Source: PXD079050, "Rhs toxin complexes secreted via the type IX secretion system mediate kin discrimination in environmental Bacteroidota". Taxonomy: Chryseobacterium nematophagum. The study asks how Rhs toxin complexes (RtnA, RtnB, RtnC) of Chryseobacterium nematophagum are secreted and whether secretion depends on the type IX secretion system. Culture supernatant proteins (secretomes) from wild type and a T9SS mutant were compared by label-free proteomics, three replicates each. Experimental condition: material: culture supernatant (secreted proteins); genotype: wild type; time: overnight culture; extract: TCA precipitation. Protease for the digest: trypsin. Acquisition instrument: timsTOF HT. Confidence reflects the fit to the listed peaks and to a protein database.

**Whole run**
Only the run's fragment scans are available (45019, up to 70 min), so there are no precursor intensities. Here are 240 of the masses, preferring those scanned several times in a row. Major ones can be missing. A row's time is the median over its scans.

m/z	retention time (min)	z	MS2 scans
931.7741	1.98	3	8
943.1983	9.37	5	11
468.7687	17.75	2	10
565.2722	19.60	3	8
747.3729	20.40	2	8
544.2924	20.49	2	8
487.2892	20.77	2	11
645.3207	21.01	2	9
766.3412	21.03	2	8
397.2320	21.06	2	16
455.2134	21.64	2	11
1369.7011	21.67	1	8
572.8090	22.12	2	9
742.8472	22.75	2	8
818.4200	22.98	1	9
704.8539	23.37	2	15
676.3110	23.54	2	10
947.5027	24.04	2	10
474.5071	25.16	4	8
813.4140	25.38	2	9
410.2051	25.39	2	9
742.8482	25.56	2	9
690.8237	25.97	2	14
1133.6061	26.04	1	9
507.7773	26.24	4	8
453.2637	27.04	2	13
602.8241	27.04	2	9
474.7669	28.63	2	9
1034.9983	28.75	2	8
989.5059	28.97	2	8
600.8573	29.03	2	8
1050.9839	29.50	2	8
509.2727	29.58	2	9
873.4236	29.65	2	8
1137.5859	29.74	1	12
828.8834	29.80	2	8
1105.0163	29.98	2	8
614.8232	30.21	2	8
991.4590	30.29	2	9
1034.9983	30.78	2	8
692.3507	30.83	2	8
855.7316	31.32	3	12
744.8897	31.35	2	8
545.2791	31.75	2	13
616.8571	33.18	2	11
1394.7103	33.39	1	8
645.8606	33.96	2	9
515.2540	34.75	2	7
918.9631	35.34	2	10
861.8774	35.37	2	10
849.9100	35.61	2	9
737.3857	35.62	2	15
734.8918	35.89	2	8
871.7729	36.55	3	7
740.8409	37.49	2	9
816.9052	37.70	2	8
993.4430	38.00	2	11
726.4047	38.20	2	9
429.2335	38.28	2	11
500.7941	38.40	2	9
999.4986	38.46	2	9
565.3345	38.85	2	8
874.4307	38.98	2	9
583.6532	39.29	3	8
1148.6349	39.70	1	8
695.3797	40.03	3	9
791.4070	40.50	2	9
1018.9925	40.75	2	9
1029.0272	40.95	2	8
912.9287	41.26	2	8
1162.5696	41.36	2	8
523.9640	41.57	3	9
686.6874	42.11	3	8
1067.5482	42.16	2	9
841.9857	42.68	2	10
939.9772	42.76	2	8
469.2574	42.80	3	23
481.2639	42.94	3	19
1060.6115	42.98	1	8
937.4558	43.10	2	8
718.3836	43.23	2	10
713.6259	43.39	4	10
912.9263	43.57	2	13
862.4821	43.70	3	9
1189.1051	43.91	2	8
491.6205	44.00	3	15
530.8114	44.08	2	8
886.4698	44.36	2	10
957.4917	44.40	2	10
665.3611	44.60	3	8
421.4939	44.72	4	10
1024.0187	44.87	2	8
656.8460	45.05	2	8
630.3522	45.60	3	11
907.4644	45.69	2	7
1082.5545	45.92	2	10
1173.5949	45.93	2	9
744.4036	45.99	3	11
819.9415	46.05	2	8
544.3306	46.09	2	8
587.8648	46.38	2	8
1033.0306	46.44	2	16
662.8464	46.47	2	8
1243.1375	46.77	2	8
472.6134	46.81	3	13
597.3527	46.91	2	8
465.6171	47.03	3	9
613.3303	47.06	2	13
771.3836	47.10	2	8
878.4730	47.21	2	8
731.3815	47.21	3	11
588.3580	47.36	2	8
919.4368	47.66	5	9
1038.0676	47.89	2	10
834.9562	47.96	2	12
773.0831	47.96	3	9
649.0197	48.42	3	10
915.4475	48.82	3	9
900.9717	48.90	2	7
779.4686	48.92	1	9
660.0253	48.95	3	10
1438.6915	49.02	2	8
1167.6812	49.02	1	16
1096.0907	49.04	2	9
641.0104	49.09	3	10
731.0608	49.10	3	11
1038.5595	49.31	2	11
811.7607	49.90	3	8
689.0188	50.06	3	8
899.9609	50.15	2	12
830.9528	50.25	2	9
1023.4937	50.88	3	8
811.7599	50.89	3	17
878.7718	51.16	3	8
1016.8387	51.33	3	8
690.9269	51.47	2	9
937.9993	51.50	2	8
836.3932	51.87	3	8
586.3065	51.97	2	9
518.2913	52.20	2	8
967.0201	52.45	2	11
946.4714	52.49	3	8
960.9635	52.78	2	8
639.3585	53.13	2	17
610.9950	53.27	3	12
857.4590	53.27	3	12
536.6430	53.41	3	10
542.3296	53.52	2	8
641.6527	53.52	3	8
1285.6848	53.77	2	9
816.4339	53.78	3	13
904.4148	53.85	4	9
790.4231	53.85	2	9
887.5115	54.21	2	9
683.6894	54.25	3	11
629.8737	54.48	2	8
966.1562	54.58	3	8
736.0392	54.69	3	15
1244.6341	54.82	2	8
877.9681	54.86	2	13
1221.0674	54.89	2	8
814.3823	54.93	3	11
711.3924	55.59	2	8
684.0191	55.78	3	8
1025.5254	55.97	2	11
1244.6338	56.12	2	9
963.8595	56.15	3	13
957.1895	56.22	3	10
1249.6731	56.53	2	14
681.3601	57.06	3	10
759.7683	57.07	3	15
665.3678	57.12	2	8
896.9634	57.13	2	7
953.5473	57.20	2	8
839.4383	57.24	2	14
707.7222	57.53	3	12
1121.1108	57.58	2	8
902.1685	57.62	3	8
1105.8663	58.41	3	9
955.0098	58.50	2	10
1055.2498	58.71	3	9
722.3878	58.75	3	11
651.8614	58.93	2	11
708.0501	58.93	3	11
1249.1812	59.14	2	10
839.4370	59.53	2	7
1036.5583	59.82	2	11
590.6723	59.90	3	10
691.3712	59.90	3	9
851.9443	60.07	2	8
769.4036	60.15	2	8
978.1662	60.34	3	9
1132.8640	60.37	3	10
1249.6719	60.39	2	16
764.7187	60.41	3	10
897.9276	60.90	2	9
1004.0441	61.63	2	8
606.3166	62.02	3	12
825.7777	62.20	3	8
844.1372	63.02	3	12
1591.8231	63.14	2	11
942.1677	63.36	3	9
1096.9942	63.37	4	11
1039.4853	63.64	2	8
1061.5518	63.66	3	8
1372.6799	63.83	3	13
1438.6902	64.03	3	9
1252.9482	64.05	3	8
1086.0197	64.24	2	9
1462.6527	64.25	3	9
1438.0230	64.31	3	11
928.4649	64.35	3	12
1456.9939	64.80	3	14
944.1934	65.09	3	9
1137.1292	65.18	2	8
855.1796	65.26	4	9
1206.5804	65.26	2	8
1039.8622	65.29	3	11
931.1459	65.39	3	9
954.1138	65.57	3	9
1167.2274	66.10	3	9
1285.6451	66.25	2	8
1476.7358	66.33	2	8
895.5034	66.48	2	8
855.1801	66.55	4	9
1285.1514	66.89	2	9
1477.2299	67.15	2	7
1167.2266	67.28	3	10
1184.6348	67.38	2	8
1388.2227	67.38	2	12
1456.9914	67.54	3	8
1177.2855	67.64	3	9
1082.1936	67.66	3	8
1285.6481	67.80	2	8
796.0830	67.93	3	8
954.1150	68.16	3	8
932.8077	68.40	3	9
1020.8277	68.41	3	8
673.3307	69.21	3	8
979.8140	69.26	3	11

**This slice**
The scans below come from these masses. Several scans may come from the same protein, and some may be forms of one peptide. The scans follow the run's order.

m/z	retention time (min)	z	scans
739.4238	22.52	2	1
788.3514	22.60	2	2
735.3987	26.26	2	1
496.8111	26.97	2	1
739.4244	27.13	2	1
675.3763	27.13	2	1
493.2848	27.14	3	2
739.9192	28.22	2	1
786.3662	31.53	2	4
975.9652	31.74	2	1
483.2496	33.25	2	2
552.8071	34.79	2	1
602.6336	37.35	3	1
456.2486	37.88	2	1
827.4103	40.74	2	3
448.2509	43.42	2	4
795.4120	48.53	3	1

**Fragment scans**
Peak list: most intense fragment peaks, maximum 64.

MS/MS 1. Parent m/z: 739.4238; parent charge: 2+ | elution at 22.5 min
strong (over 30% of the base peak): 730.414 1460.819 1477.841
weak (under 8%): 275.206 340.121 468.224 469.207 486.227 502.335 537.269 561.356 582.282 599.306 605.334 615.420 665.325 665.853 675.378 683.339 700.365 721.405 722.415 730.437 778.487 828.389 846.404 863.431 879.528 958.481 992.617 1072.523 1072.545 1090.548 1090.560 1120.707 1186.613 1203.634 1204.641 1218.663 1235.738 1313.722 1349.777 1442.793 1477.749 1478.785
Leading candidate: QNDKLTYINIKK
Posterior probability: 99%
Runners-up: -
From: Peptidase M12A domain-containing protein (D1632_10425, A0A3M7LB54)
Peak annotations:
275.21 → y2
340.12 → b3-18
468.22 → b4-18
469.21 → b4-17
486.23 → b4
502.34 → y4
537.27 → b9-17^2+
582.28 → b5-17
599.31 → b5
615.42 → y5
683.34 → b6-17
700.37 → b6
730.41 → parent-18^2+
778.49 → y6
846.40 → b7-17
863.43 → b7
879.53 → y7
958.48 → b8-18
992.62 → y8
1072.55 → b9-18
1090.55 → b9
1120.71 → y9
1186.61 → b10-17
1203.63 → b10
1204.64 → b10 isotope
1235.74 → y10
1313.72 → b11-18
1349.78 → y11
1477.84 → parent

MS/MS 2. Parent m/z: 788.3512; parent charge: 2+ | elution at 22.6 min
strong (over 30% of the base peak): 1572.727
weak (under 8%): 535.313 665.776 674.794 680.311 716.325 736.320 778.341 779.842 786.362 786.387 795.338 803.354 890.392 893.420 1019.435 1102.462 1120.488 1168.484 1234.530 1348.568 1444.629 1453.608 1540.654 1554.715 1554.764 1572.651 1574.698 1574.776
Leading candidate: NLNNTESSYNYEK
Posterior probability: 90%
Runners-up: -
From: DUF4919 domain-containing protein (D1632_02610, A0A3M7LFJ0)
Peak annotations:
665.78 → y11-18^2+
674.79 → y11^2+
716.33 → y5
779.84 → parent-17^2+
803.35 → y6
890.39 → y7
1019.44 → y8
1102.46 → y9-18
1120.49 → y9
1234.53 → y10
1348.57 → y11
1444.63 → y12-17

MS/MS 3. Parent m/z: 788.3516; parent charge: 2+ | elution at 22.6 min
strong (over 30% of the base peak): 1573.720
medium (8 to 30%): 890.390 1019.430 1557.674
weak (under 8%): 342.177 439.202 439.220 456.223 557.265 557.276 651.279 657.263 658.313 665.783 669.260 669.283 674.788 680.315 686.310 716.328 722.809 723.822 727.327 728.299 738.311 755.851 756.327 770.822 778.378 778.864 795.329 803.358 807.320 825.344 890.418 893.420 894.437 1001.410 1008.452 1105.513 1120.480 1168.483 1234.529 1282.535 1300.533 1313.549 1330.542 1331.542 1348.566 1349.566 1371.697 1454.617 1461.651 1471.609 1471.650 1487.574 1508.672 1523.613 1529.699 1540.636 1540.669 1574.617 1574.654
Same precursor as scan 2 and at about the same time. The peaks in common include that scan's y5, y6, y7, y8, y9, y10, y11 and y11^2+.
Leading candidate: NLNNTESSYNYEK
Posterior probability: 99%
Runners-up: -
From: DUF4919 domain-containing protein (D1632_02610, A0A3M7LFJ0)
Peak annotations:
342.18 → b3
439.22 → y3
456.22 → b4
557.27 → b5
658.31 → a6
665.78 → y11-18^2+
669.28 → b6-17
674.79 → y11^2+
686.31 → b6
716.33 → y5
722.81 → y12-17^2+
803.36 → y6
890.39 → y7
1001.41 → y8-18
1019.43 → y8
1120.48 → y9
1234.53 → y10
1282.54 → b11-18
1300.53 → b11
1330.54 → y11-18
1331.54 → y11-17
1348.57 → y11
1461.65 → y12

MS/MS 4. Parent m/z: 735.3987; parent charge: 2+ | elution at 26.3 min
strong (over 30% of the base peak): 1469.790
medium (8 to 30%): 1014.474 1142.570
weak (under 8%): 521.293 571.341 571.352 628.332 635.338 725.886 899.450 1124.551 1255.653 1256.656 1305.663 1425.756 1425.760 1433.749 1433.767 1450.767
Leading candidate: TLIKN[+0.9840]YTNTATTK
Posterior probability: 99%
Runners-up: -
From: Peptidase M12A domain-containing protein (D1632_10425, A0A3M7LB54)
Peak annotations:
521.29 → y5
571.34 → b5
628.33 → y11^2+
635.34 → y6
899.45 → y8
1014.47 → y9
1124.55 → y10-18
1142.57 → y10
1255.65 → y11
1305.66 → b12-18
1469.79 → parent

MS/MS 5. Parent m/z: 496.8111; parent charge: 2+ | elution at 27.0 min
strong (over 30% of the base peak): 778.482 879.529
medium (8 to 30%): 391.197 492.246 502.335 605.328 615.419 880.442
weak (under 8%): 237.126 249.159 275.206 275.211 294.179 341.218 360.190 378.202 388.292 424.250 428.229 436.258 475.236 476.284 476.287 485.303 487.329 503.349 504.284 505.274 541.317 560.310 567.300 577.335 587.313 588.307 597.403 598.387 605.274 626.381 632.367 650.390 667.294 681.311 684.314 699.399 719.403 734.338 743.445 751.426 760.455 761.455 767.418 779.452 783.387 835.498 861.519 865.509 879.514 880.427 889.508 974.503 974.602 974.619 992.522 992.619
Compared with scan 1, this peptide measures about 485.23 Da lighter. Recurring here: that scan's y2, y4, y5, y6 and y7. Shifted by that mass: scan 1's b7 to 378.20 (b3 here), b9 to 605.33 (b5 here).
Leading candidate: LTYINIKK
Posterior probability: 99%
Runners-up: -
From: Peptidase M12A domain-containing protein (D1632_10425, A0A3M7LB54)
Peak annotations:
275.21 → y2
341.22 → int INI
360.19 → b3-18
378.20 → b3
388.29 → y3
391.20 → int YIN
485.30 → y4-17
492.25 → int TYIN
502.34 → y4
504.28 → int YINI
577.34 → a5
587.31 → b5-18
588.31 → b5-17
598.39 → y5-17
605.33 → b5
615.42 → y5
761.46 → y6-17
778.48 → y6
861.52 → y7-18
879.53 → y7
992.62 → parent

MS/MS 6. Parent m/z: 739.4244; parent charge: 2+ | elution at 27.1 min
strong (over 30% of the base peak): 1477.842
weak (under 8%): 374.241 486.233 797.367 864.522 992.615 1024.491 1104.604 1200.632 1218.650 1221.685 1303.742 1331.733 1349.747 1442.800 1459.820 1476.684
Leading candidate: KQNDKLTYINIK
Posterior probability: 90%
Runners-up: -
From: Peptidase M12A domain-containing protein (D1632_10425, A0A3M7LB54)
Peak annotations:
374.24 → y3
486.23 → b4
864.52 → y7
992.62 → y8
1104.60 → b9
1200.63 → b10-18
1218.65 → b10
1221.69 → y10
1303.74 → a11
1331.73 → b11
1349.75 → y11
1477.84 → parent

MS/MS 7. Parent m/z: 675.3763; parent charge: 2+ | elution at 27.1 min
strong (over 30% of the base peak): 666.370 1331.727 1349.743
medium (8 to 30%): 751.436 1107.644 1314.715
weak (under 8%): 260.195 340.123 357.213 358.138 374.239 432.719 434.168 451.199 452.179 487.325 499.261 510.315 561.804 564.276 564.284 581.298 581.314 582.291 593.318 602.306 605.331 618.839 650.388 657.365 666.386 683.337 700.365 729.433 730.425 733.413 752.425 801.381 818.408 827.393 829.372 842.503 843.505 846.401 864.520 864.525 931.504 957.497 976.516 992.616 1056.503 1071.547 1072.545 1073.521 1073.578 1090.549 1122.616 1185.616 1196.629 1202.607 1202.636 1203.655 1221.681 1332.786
Relative to scan 1, the neutral mass is about 128.10 Da lighter. Recurring here: that scan's b6, b9 and b10. Shifted by that mass: scan 1's b4 to 358.14 (b3 here), y4 to 374.24 (y3 here), y5 to 487.33 (y4 here), y6 to 650.39 (y5 here), y7 to 751.44 (y6 here).
Leading candidate: QNDKLTYINIK
Posterior probability: 99%
Runners-up: -
From: Peptidase M12A domain-containing protein (D1632_10425, A0A3M7LB54)
Peak annotations:
260.20 → y2
340.12 → b3-18
357.21 → y3-17
358.14 → b3
374.24 → y3
487.33 → y4
581.30 → b5-18
582.29 → b5-17
593.32 → b10-18^2+
650.39 → y5
666.37 → parent-18^2+
683.34 → b6-17
700.37 → b6
733.41 → y6-18
751.44 → y6
846.40 → b7-17
864.52 → y7
976.52 → b8
992.62 → y8
1072.55 → b9-18
1073.52 → b9-17
1090.55 → b9
1107.64 → y9
1185.62 → b10-18
1203.66 → b10
1221.68 → y10
1349.74 → parent

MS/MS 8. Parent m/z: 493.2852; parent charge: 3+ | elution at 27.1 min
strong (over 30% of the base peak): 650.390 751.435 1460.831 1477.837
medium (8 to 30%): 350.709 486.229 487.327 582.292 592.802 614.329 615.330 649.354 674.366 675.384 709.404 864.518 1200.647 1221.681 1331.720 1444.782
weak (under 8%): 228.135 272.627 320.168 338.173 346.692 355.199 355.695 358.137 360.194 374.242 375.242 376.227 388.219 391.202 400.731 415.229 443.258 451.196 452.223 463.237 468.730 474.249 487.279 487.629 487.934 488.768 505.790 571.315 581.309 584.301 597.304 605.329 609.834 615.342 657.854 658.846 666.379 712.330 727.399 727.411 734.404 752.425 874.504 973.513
The same neutral mass as scan 6, in a different charge state and at about the same time. The peaks in common include that scan's b4, b11, y3, y7 and y10.
Leading candidate: KQNDKLTYINIK
Posterior probability: 99%
Runners-up: -
From: Peptidase M12A domain-containing protein (D1632_10425, A0A3M7LB54)
Peak annotations:
228.14 → int IN
355.20 → b6-18^2+
355.70 → b6-17^2+
358.14 → int QND
374.24 → y3
376.23 → y6^2+
391.20 → int YIN
486.23 → b4
487.28 → parent-18^3+
487.33 → y4
597.30 → b5-17
609.83 → b10^2+
614.33 → b5
650.39 → y5
657.85 → b11-17^2+
666.38 → b11^2+
675.38 → y11^2+
709.40 → b6-18
727.41 → b6
734.40 → y6-17
751.44 → y6
864.52 → y7
973.51 → b8-18
1200.65 → b10-18
1221.68 → y10
1331.72 → b11
1477.84 → parent

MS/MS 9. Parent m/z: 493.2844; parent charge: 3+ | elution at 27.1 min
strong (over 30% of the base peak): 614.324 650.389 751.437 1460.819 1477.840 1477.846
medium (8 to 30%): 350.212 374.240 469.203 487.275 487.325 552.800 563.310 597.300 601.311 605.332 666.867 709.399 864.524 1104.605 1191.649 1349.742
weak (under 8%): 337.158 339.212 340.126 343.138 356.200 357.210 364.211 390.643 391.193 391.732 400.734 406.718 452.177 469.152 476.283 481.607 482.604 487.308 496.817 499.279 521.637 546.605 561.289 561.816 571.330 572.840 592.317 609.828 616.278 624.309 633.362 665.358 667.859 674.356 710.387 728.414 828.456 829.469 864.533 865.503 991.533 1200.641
Same precursor as scan 8 and at about the same time. Recurring here: scan 8's b5, b10^2+, y3, y4, y5, y6 and y7.
Leading candidate: KQNDKLTYINIK
Posterior probability: 99%
Runners-up: -
From: Peptidase M12A domain-containing protein (D1632_10425, A0A3M7LB54)
Peak annotations:
357.21 → y3-17
364.21 → b6^2+
374.24 → y3
469.20 → b4-17
487.28 → parent-18^3+
487.33 → y4
496.82 → y8^2+
552.80 → b9^2+
597.30 → b5-17
601.31 → b10-17^2+
609.83 → b10^2+
614.32 → b5
633.36 → y5-17
650.39 → y5
666.87 → y11-17^2+
709.40 → b6-18
710.39 → b6-17
751.44 → y6
828.46 → b7
864.52 → y7
991.53 → b8
1104.61 → b9
1200.64 → b10-18
1349.74 → y11
1477.84 → parent

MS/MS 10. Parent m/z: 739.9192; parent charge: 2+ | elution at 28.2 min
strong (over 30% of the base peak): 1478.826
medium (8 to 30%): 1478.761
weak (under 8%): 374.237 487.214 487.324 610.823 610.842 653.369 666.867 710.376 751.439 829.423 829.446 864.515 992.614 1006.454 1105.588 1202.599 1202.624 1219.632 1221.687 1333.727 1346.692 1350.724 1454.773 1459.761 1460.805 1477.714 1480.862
Against scan 6, the neutral mass is about 0.99 Da heavier. The peaks in common include that scan's y3, y7, y8 and y10. Shifted by that mass: that scan's b4 to 487.21, b9 to 1105.59, b10 to 1219.63, y11 to 1350.72.
Leading candidate: KQ[+0.9840]NDKLTYINIK
Posterior probability: 98%
Runners-up: -
From: Peptidase M12A domain-containing protein (D1632_10425, A0A3M7LB54)
Peak annotations:
374.24 → y3
487.21 → b4
487.32 → y4
666.87 → b11^2+
710.38 → b6-18
751.44 → y6
829.45 → b7
864.52 → y7
992.61 → y8
1105.59 → b9
1202.60 → b10-17
1219.63 → b10
1221.69 → y10
1350.72 → y11
1478.83 → parent

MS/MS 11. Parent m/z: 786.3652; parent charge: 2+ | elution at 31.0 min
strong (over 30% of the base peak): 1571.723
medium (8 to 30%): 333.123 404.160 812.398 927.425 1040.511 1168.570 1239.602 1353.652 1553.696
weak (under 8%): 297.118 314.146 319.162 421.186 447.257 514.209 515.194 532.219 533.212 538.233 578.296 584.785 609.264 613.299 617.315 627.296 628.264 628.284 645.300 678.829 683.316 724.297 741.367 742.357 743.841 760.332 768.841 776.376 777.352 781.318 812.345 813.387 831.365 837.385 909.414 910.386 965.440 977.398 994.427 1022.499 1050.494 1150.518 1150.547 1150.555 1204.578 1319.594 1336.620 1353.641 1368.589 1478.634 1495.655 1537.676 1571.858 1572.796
Leading candidate: SMNAQIDAYMKDGK
Posterior probability: 99%
Runners-up: -
From: Peptidase M12A domain-containing protein (D1632_10425, A0A3M7LB54)
Peak annotations:
314.15 → int NAQ
319.16 → y3
333.12 → b3
404.16 → b4
447.26 → y4
514.21 → b5-18
515.19 → b5-17
532.22 → b5
538.23 → int YMKD
578.30 → y5
584.79 → y10^2+
627.30 → b11^2+
628.28 → b6-17
645.30 → b6
741.37 → y6
760.33 → b7
777.35 → parent-18^2+
812.40 → y7
831.37 → b8
909.41 → y8-18
910.39 → y8-17
927.43 → y8
977.40 → b9-17
994.43 → b9
1022.50 → y9-18
1040.51 → y9
1150.56 → y10-18
1168.57 → y10
1239.60 → y11
1336.62 → y12-17
1353.65 → y12
1368.59 → b12
1571.72 → parent

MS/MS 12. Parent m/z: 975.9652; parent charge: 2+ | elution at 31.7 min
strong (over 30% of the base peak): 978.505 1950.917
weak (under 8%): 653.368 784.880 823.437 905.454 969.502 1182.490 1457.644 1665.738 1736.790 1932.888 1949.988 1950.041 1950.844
Leading candidate: TLAHAFKDNNFEDC[+57.0215]IR
Posterior probability: 90%
Runners-up: -
From: DUF4919 domain-containing protein (D1632_02610, A0A3M7LFJ0)
Peak annotations:
1182.49 → y9
1457.64 → y11
1665.74 → y13
1736.79 → y14
1950.92 → parent

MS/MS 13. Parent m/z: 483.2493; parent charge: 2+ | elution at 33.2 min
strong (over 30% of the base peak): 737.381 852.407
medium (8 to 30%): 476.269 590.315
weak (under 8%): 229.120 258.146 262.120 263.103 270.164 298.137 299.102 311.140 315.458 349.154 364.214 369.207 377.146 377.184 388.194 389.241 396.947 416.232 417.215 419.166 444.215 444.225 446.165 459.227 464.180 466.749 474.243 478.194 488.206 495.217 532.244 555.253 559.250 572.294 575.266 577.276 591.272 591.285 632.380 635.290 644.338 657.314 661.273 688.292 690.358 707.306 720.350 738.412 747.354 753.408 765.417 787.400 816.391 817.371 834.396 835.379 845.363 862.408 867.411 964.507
Leading candidate: LDFNSIEK
Posterior probability: 99%
Runners-up: -
From: DUF4919 domain-containing protein (D1632_02610, A0A3M7LFJ0)
Peak annotations:
229.12 → b2
258.15 → y2-18
262.12 → int FN
263.10 → int DF
349.15 → int FNS
377.15 → int DFN
389.24 → y3
464.18 → int DFNS
474.24 → parent-18^2+
476.27 → y4
559.25 → b5-18
572.29 → y5-18
590.32 → y5
690.36 → b6
720.35 → y6-17
737.38 → y6
834.40 → y7-18
835.38 → y7-17
852.41 → y7

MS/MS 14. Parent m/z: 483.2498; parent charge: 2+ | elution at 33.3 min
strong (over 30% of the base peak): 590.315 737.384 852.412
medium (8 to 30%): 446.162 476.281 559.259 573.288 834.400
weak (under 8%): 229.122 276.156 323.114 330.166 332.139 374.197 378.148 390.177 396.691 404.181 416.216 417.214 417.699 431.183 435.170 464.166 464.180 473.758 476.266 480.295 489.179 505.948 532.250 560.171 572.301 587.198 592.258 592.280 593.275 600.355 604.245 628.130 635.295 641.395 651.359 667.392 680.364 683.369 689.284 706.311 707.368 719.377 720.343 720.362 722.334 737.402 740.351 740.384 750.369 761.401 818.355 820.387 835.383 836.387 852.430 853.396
Same precursor as scan 13 and at about the same time. Recurring here: scan 13's b2, y5, y6 and y7.
Leading candidate: LDFNSIEK
Posterior probability: 99%
Runners-up: -
From: DUF4919 domain-containing protein (D1632_02610, A0A3M7LFJ0)
Peak annotations:
229.12 → b2
276.16 → y2
330.17 → int SIE
464.18 → int DFNS
572.30 → y5-18
573.29 → y5-17
590.32 → y5
719.38 → y6-18
720.36 → y6-17
737.38 → y6
834.40 → y7-18
835.38 → y7-17
852.41 → y7

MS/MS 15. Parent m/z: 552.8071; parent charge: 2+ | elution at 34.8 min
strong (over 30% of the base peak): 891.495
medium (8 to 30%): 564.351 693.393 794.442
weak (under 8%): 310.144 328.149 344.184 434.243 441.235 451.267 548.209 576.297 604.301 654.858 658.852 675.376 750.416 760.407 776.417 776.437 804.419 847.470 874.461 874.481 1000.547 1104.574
Leading candidate: NVPTELYIR
Posterior probability: 99%
Runners-up: -
From: Peptidase M12A domain-containing protein (D1632_10425, A0A3M7LB54)
Peak annotations:
328.15 → int PTE
344.18 → int TEL
434.24 → y3-17
441.24 → int PTEL
451.27 → y3
564.35 → y4
604.30 → int PTELY
693.39 → y5
776.44 → y6-18
794.44 → y6
874.46 → y7-17
891.50 → y7

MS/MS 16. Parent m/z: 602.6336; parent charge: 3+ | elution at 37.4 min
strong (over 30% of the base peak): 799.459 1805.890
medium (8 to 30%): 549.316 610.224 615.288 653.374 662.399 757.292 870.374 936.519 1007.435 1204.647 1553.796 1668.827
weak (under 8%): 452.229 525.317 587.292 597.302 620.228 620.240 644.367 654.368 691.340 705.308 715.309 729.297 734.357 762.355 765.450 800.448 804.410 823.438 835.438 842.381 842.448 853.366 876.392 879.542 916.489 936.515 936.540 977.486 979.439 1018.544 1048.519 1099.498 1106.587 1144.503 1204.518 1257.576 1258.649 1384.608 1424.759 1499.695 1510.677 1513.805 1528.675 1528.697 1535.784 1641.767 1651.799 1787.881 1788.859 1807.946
Leading candidate: HDENNFIHHLVQFR
Posterior probability: 99%
Runners-up: -
From: DUF4919 domain-containing protein (D1632_02610, A0A3M7LFJ0)
Peak annotations:
549.32 → y4
610.22 → b5
662.40 → y5
729.30 → a6
757.29 → b6
799.46 → y6
842.38 → a7
870.37 → b7
936.52 → y7
979.44 → a8
1007.44 → b8
1144.50 → b9
1257.58 → b10
1424.76 → y11
1535.78 → y12-18
1553.80 → y12
1651.80 → y13-17
1668.83 → y13
1805.89 → parent

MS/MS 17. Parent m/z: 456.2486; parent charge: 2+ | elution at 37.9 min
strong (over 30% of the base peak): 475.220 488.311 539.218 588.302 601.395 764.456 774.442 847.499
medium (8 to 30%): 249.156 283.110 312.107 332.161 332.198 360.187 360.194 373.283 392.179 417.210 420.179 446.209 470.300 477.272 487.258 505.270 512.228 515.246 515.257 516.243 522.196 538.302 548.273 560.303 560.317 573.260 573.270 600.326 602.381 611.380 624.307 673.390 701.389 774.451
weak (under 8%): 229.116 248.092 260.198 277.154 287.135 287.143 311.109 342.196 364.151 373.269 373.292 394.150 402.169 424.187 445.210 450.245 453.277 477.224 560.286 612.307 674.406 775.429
Leading candidate: M[+15.9949]YIDILK
Posterior probability: 99%
Runners-up: -
From: Peptidase M12A domain-containing protein (D1632_10425, A0A3M7LB54)
Peak annotations:
260.20 → y2
283.11 → a2
311.11 → b2
360.19 → b3-64
373.28 → y3
424.19 → b3
470.30 → y4-18
475.22 → b4-64
488.31 → y4
505.27 → int YIDI
539.22 → b4
588.30 → b5-64
601.40 → y5
701.39 → b6-64
764.46 → y6

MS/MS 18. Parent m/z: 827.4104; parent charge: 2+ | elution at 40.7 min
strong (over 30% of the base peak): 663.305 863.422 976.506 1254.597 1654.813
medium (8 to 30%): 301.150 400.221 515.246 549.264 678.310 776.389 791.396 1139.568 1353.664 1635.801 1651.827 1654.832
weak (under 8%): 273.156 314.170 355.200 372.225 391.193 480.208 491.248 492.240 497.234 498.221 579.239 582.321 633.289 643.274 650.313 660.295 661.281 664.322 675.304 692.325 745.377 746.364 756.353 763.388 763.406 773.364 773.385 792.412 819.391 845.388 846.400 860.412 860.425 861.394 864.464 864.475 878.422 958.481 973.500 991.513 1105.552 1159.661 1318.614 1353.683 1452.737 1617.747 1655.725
Leading candidate: SNVVDYISLNGTSER
Posterior probability: 99%
Runners-up: -
From: Peptidase M12A domain-containing protein (D1632_10425, A0A3M7LB54)
Peak annotations:
273.16 → a3
301.15 → b3
314.17 → int VVD
372.23 → a4
391.19 → y3
400.22 → b4
491.25 → int VDYI
492.24 → y4
497.23 → b5-18
498.22 → b5-17
515.25 → b5
549.26 → y5
650.31 → a6
660.30 → b6-18
661.28 → b6-17
663.31 → y6
678.31 → b6
773.39 → b7-18
776.39 → y7
791.40 → b7
846.40 → y8-17
860.41 → b8-18
861.39 → b8-17
863.42 → y8
878.42 → b8
973.50 → b9-18
976.51 → y9
991.51 → b9
1105.55 → b10
1139.57 → y10
1254.60 → y11
1353.66 → y12
1452.74 → y13

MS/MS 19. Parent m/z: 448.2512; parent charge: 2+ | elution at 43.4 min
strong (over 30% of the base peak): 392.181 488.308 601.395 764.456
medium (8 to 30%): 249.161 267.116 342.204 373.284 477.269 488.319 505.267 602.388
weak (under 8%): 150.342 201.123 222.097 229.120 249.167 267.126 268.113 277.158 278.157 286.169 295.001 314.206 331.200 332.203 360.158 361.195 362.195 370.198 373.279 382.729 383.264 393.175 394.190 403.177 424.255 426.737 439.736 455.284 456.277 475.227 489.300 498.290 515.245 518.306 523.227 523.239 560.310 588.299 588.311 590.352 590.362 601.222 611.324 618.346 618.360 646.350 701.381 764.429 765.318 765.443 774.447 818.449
Relative to scan 17, this peptide measures about 15.99 Da lighter. Recurring here: scan 17's y3, y4, y5 and y6. Moved by the same mass: scan 17's b4 to 523.23.
Leading candidate: MYIDILK
Posterior probability: 95%
Runners-up: -
From: Peptidase M12A domain-containing protein (D1632_10425, A0A3M7LB54)
Peak annotations:
201.12 → int ID-28
229.12 → int ID
267.12 → a2
342.20 → int IDI
373.28 → y3
382.73 → y6^2+
392.18 → int YID
439.74 → parent-17^2+
455.28 → int IDIL
488.31 → y4
505.27 → int YIDI
523.23 → b4
601.40 → y5
764.46 → y6

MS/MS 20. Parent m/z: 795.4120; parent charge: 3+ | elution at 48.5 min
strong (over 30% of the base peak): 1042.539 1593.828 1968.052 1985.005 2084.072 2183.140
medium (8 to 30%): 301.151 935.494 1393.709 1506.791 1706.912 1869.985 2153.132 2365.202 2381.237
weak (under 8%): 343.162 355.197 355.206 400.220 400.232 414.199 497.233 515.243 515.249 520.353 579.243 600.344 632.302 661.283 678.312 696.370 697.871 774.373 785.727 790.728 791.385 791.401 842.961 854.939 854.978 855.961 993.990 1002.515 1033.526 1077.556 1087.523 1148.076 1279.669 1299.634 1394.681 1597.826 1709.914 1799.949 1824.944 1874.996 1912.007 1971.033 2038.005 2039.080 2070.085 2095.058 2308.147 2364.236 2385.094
Relative to scan 18, the neutral mass is about 730.41 Da heavier. The peaks in common include that scan's b3, b4, b5 and b6. Moved by the same mass: that scan's y5 to 1279.67 (y11 here), y6 to 1393.71 (y12 here), y7 to 1506.79 (y13 here), y8 to 1593.83 (y14 here), y9 to 1706.91 (y15 here).
Leading candidate: SNVVDYISLNGTSERNDILFK
Posterior probability: 99%
Runners-up: -
From: Peptidase M12A domain-containing protein (D1632_10425, A0A3M7LB54)
Peak annotations:
301.15 → b3
343.16 → int NDI
400.22 → b4
497.23 → b5-18
515.25 → b5
520.35 → y4
661.28 → b6-17
678.31 → b6
774.37 → b7-17
935.49 → y16^2+
1033.53 → y18-18^2+
1042.54 → y18^2+
1279.67 → y11
1393.71 → y12
1506.79 → y13
1593.83 → y14
1706.91 → y15
1869.99 → y16
1985.01 → y17
2084.07 → y18
2183.14 → y19

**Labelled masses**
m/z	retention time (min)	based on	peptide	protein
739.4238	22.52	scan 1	QNDKLTYINIKK	Peptidase M12A domain-containing protein (A0A3M7LB54)
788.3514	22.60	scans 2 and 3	NLNNTESSYNYEK	DUF4919 domain-containing protein (A0A3M7LFJ0)
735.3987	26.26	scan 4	TLIKN[+0.9840]YTNTATTK	Peptidase M12A domain-containing protein (A0A3M7LB54)
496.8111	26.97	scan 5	LTYINIKK	Peptidase M12A domain-containing protein (A0A3M7LB54)
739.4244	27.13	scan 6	KQNDKLTYINIK	Peptidase M12A domain-containing protein (A0A3M7LB54)
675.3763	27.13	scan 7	QNDKLTYINIK	Peptidase M12A domain-containing protein (A0A3M7LB54)
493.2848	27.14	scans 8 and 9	KQNDKLTYINIK	Peptidase M12A domain-containing protein (A0A3M7LB54)
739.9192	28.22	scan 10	KQ[+0.9840]NDKLTYINIK	Peptidase M12A domain-containing protein (A0A3M7LB54)
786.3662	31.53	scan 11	SMNAQIDAYMKDGK	Peptidase M12A domain-containing protein (A0A3M7LB54)
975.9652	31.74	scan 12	TLAHAFKDNNFEDC[+57.0215]IR	DUF4919 domain-containing protein (A0A3M7LFJ0)
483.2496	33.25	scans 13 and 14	LDFNSIEK	DUF4919 domain-containing protein (A0A3M7LFJ0)
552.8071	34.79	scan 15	NVPTELYIR	Peptidase M12A domain-containing protein (A0A3M7LB54)
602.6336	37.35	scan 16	HDENNFIHHLVQFR	DUF4919 domain-containing protein (A0A3M7LFJ0)
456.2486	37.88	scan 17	M[+15.9949]YIDILK	Peptidase M12A domain-containing protein (A0A3M7LB54)
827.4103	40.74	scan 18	SNVVDYISLNGTSER	Peptidase M12A domain-containing protein (A0A3M7LB54)
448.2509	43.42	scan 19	MYIDILK	Peptidase M12A domain-containing protein (A0A3M7LB54)
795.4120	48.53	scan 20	SNVVDYISLNGTSERNDILFK	Peptidase M12A domain-containing protein (A0A3M7LB54)

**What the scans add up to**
- Scans 1, 4, 5, 6, 7, 8, 9, 10, 11, 15, 17, 18, 19 and 20: 10 peptides of Peptidase M12A domain-containing protein (D1632_10425, A0A3M7LB54). These scans cover residues 361-381, 409-421, 444-456, 473-481 and 590-610 of its 610 residues.
- Scans 2, 3, 12, 13, 14 and 16: 4 peptides of DUF4919 domain-containing protein (D1632_02610, A0A3M7LFJ0). These scans cover residues 23-43, 83-98 and 125-138 of its 211 residues.